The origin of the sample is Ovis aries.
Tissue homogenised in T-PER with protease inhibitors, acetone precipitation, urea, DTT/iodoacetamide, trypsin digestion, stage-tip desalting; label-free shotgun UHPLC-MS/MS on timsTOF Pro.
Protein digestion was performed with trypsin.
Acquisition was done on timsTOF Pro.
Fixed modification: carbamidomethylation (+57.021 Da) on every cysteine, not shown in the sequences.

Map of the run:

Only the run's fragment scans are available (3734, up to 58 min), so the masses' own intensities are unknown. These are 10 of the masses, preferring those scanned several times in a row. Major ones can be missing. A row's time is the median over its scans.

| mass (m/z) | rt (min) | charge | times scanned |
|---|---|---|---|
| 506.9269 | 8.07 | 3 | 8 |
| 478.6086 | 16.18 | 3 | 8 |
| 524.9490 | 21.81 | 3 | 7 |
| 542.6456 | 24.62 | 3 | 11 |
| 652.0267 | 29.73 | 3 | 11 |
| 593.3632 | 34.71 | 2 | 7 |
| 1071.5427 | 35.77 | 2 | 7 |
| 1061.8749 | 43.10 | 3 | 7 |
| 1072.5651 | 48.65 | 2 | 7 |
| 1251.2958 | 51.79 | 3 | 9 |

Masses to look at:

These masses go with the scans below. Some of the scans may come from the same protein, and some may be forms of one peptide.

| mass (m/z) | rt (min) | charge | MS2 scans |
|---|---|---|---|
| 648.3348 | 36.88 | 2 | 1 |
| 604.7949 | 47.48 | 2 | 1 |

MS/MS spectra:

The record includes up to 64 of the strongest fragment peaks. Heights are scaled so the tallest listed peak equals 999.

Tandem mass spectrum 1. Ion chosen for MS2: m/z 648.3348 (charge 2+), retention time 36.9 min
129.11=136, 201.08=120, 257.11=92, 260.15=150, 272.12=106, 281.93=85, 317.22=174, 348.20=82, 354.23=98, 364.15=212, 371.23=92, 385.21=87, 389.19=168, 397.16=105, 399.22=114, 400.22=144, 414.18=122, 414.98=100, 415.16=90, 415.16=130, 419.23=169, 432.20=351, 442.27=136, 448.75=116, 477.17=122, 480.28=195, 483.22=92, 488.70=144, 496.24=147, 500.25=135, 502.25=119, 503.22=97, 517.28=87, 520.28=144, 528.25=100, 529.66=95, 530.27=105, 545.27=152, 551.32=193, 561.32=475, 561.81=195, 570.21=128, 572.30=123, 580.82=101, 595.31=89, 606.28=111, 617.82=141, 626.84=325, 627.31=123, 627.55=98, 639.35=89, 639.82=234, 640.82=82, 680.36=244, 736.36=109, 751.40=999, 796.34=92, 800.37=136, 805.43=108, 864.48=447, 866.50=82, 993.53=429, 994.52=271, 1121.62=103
Candidate: (carb)-MKEIAEAYLGK (0.90)
Protein: CXADR-like membrane protein (JEQ12_006026, A0A835ZSZ7)
Assigned peaks: 751.40 -> y7; 561.32 -> y10++; 864.48 -> y8; 993.53 -> y9; 432.20 -> b3; 680.36 -> y6; 639.82 -> prec-NH3++; 364.15 -> EAY internal; 480.28 -> y4; 551.32 -> y5; 317.22 -> y3; 442.27 -> KEIA internal; 415.16 -> b3-NH3; 414.18 -> b3-H2O; 272.12 -> AEA internal; 1121.62 -> y10; 528.25 -> b4-NH3; 371.23 -> KEI internal

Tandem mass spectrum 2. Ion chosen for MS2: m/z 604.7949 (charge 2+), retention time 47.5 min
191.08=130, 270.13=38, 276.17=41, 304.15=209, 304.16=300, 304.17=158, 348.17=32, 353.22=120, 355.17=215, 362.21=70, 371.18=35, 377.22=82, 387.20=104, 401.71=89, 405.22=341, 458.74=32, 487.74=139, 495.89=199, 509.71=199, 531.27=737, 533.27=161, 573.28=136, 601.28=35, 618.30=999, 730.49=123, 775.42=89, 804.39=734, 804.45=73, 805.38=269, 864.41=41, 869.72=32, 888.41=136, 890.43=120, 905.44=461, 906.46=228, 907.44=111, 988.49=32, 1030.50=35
Candidate: (carb)-FITWSPVCR (0.90)
Protein: Glutathione peroxidase 1 (GPX1, A0AC11CAF9)
Assigned peaks: 618.30 -> y5; 531.27 -> y4; 804.39 -> y6; 905.44 -> y7; 405.22 -> b3; 304.16 -> b2; 573.28 -> b4-H2O; 888.41 -> y7-NH3; 191.08 -> b1; 387.20 -> b3-H2O; 377.22 -> a3; 276.17 -> a2; 601.28 -> y5-NH3

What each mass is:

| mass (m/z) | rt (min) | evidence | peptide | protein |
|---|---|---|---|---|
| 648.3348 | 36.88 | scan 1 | (carb)-MKEIAEAYLGK | CXADR-like membrane protein (A0A835ZSZ7) |
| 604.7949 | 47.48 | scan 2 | (carb)-FITWSPVCR | GPX1 |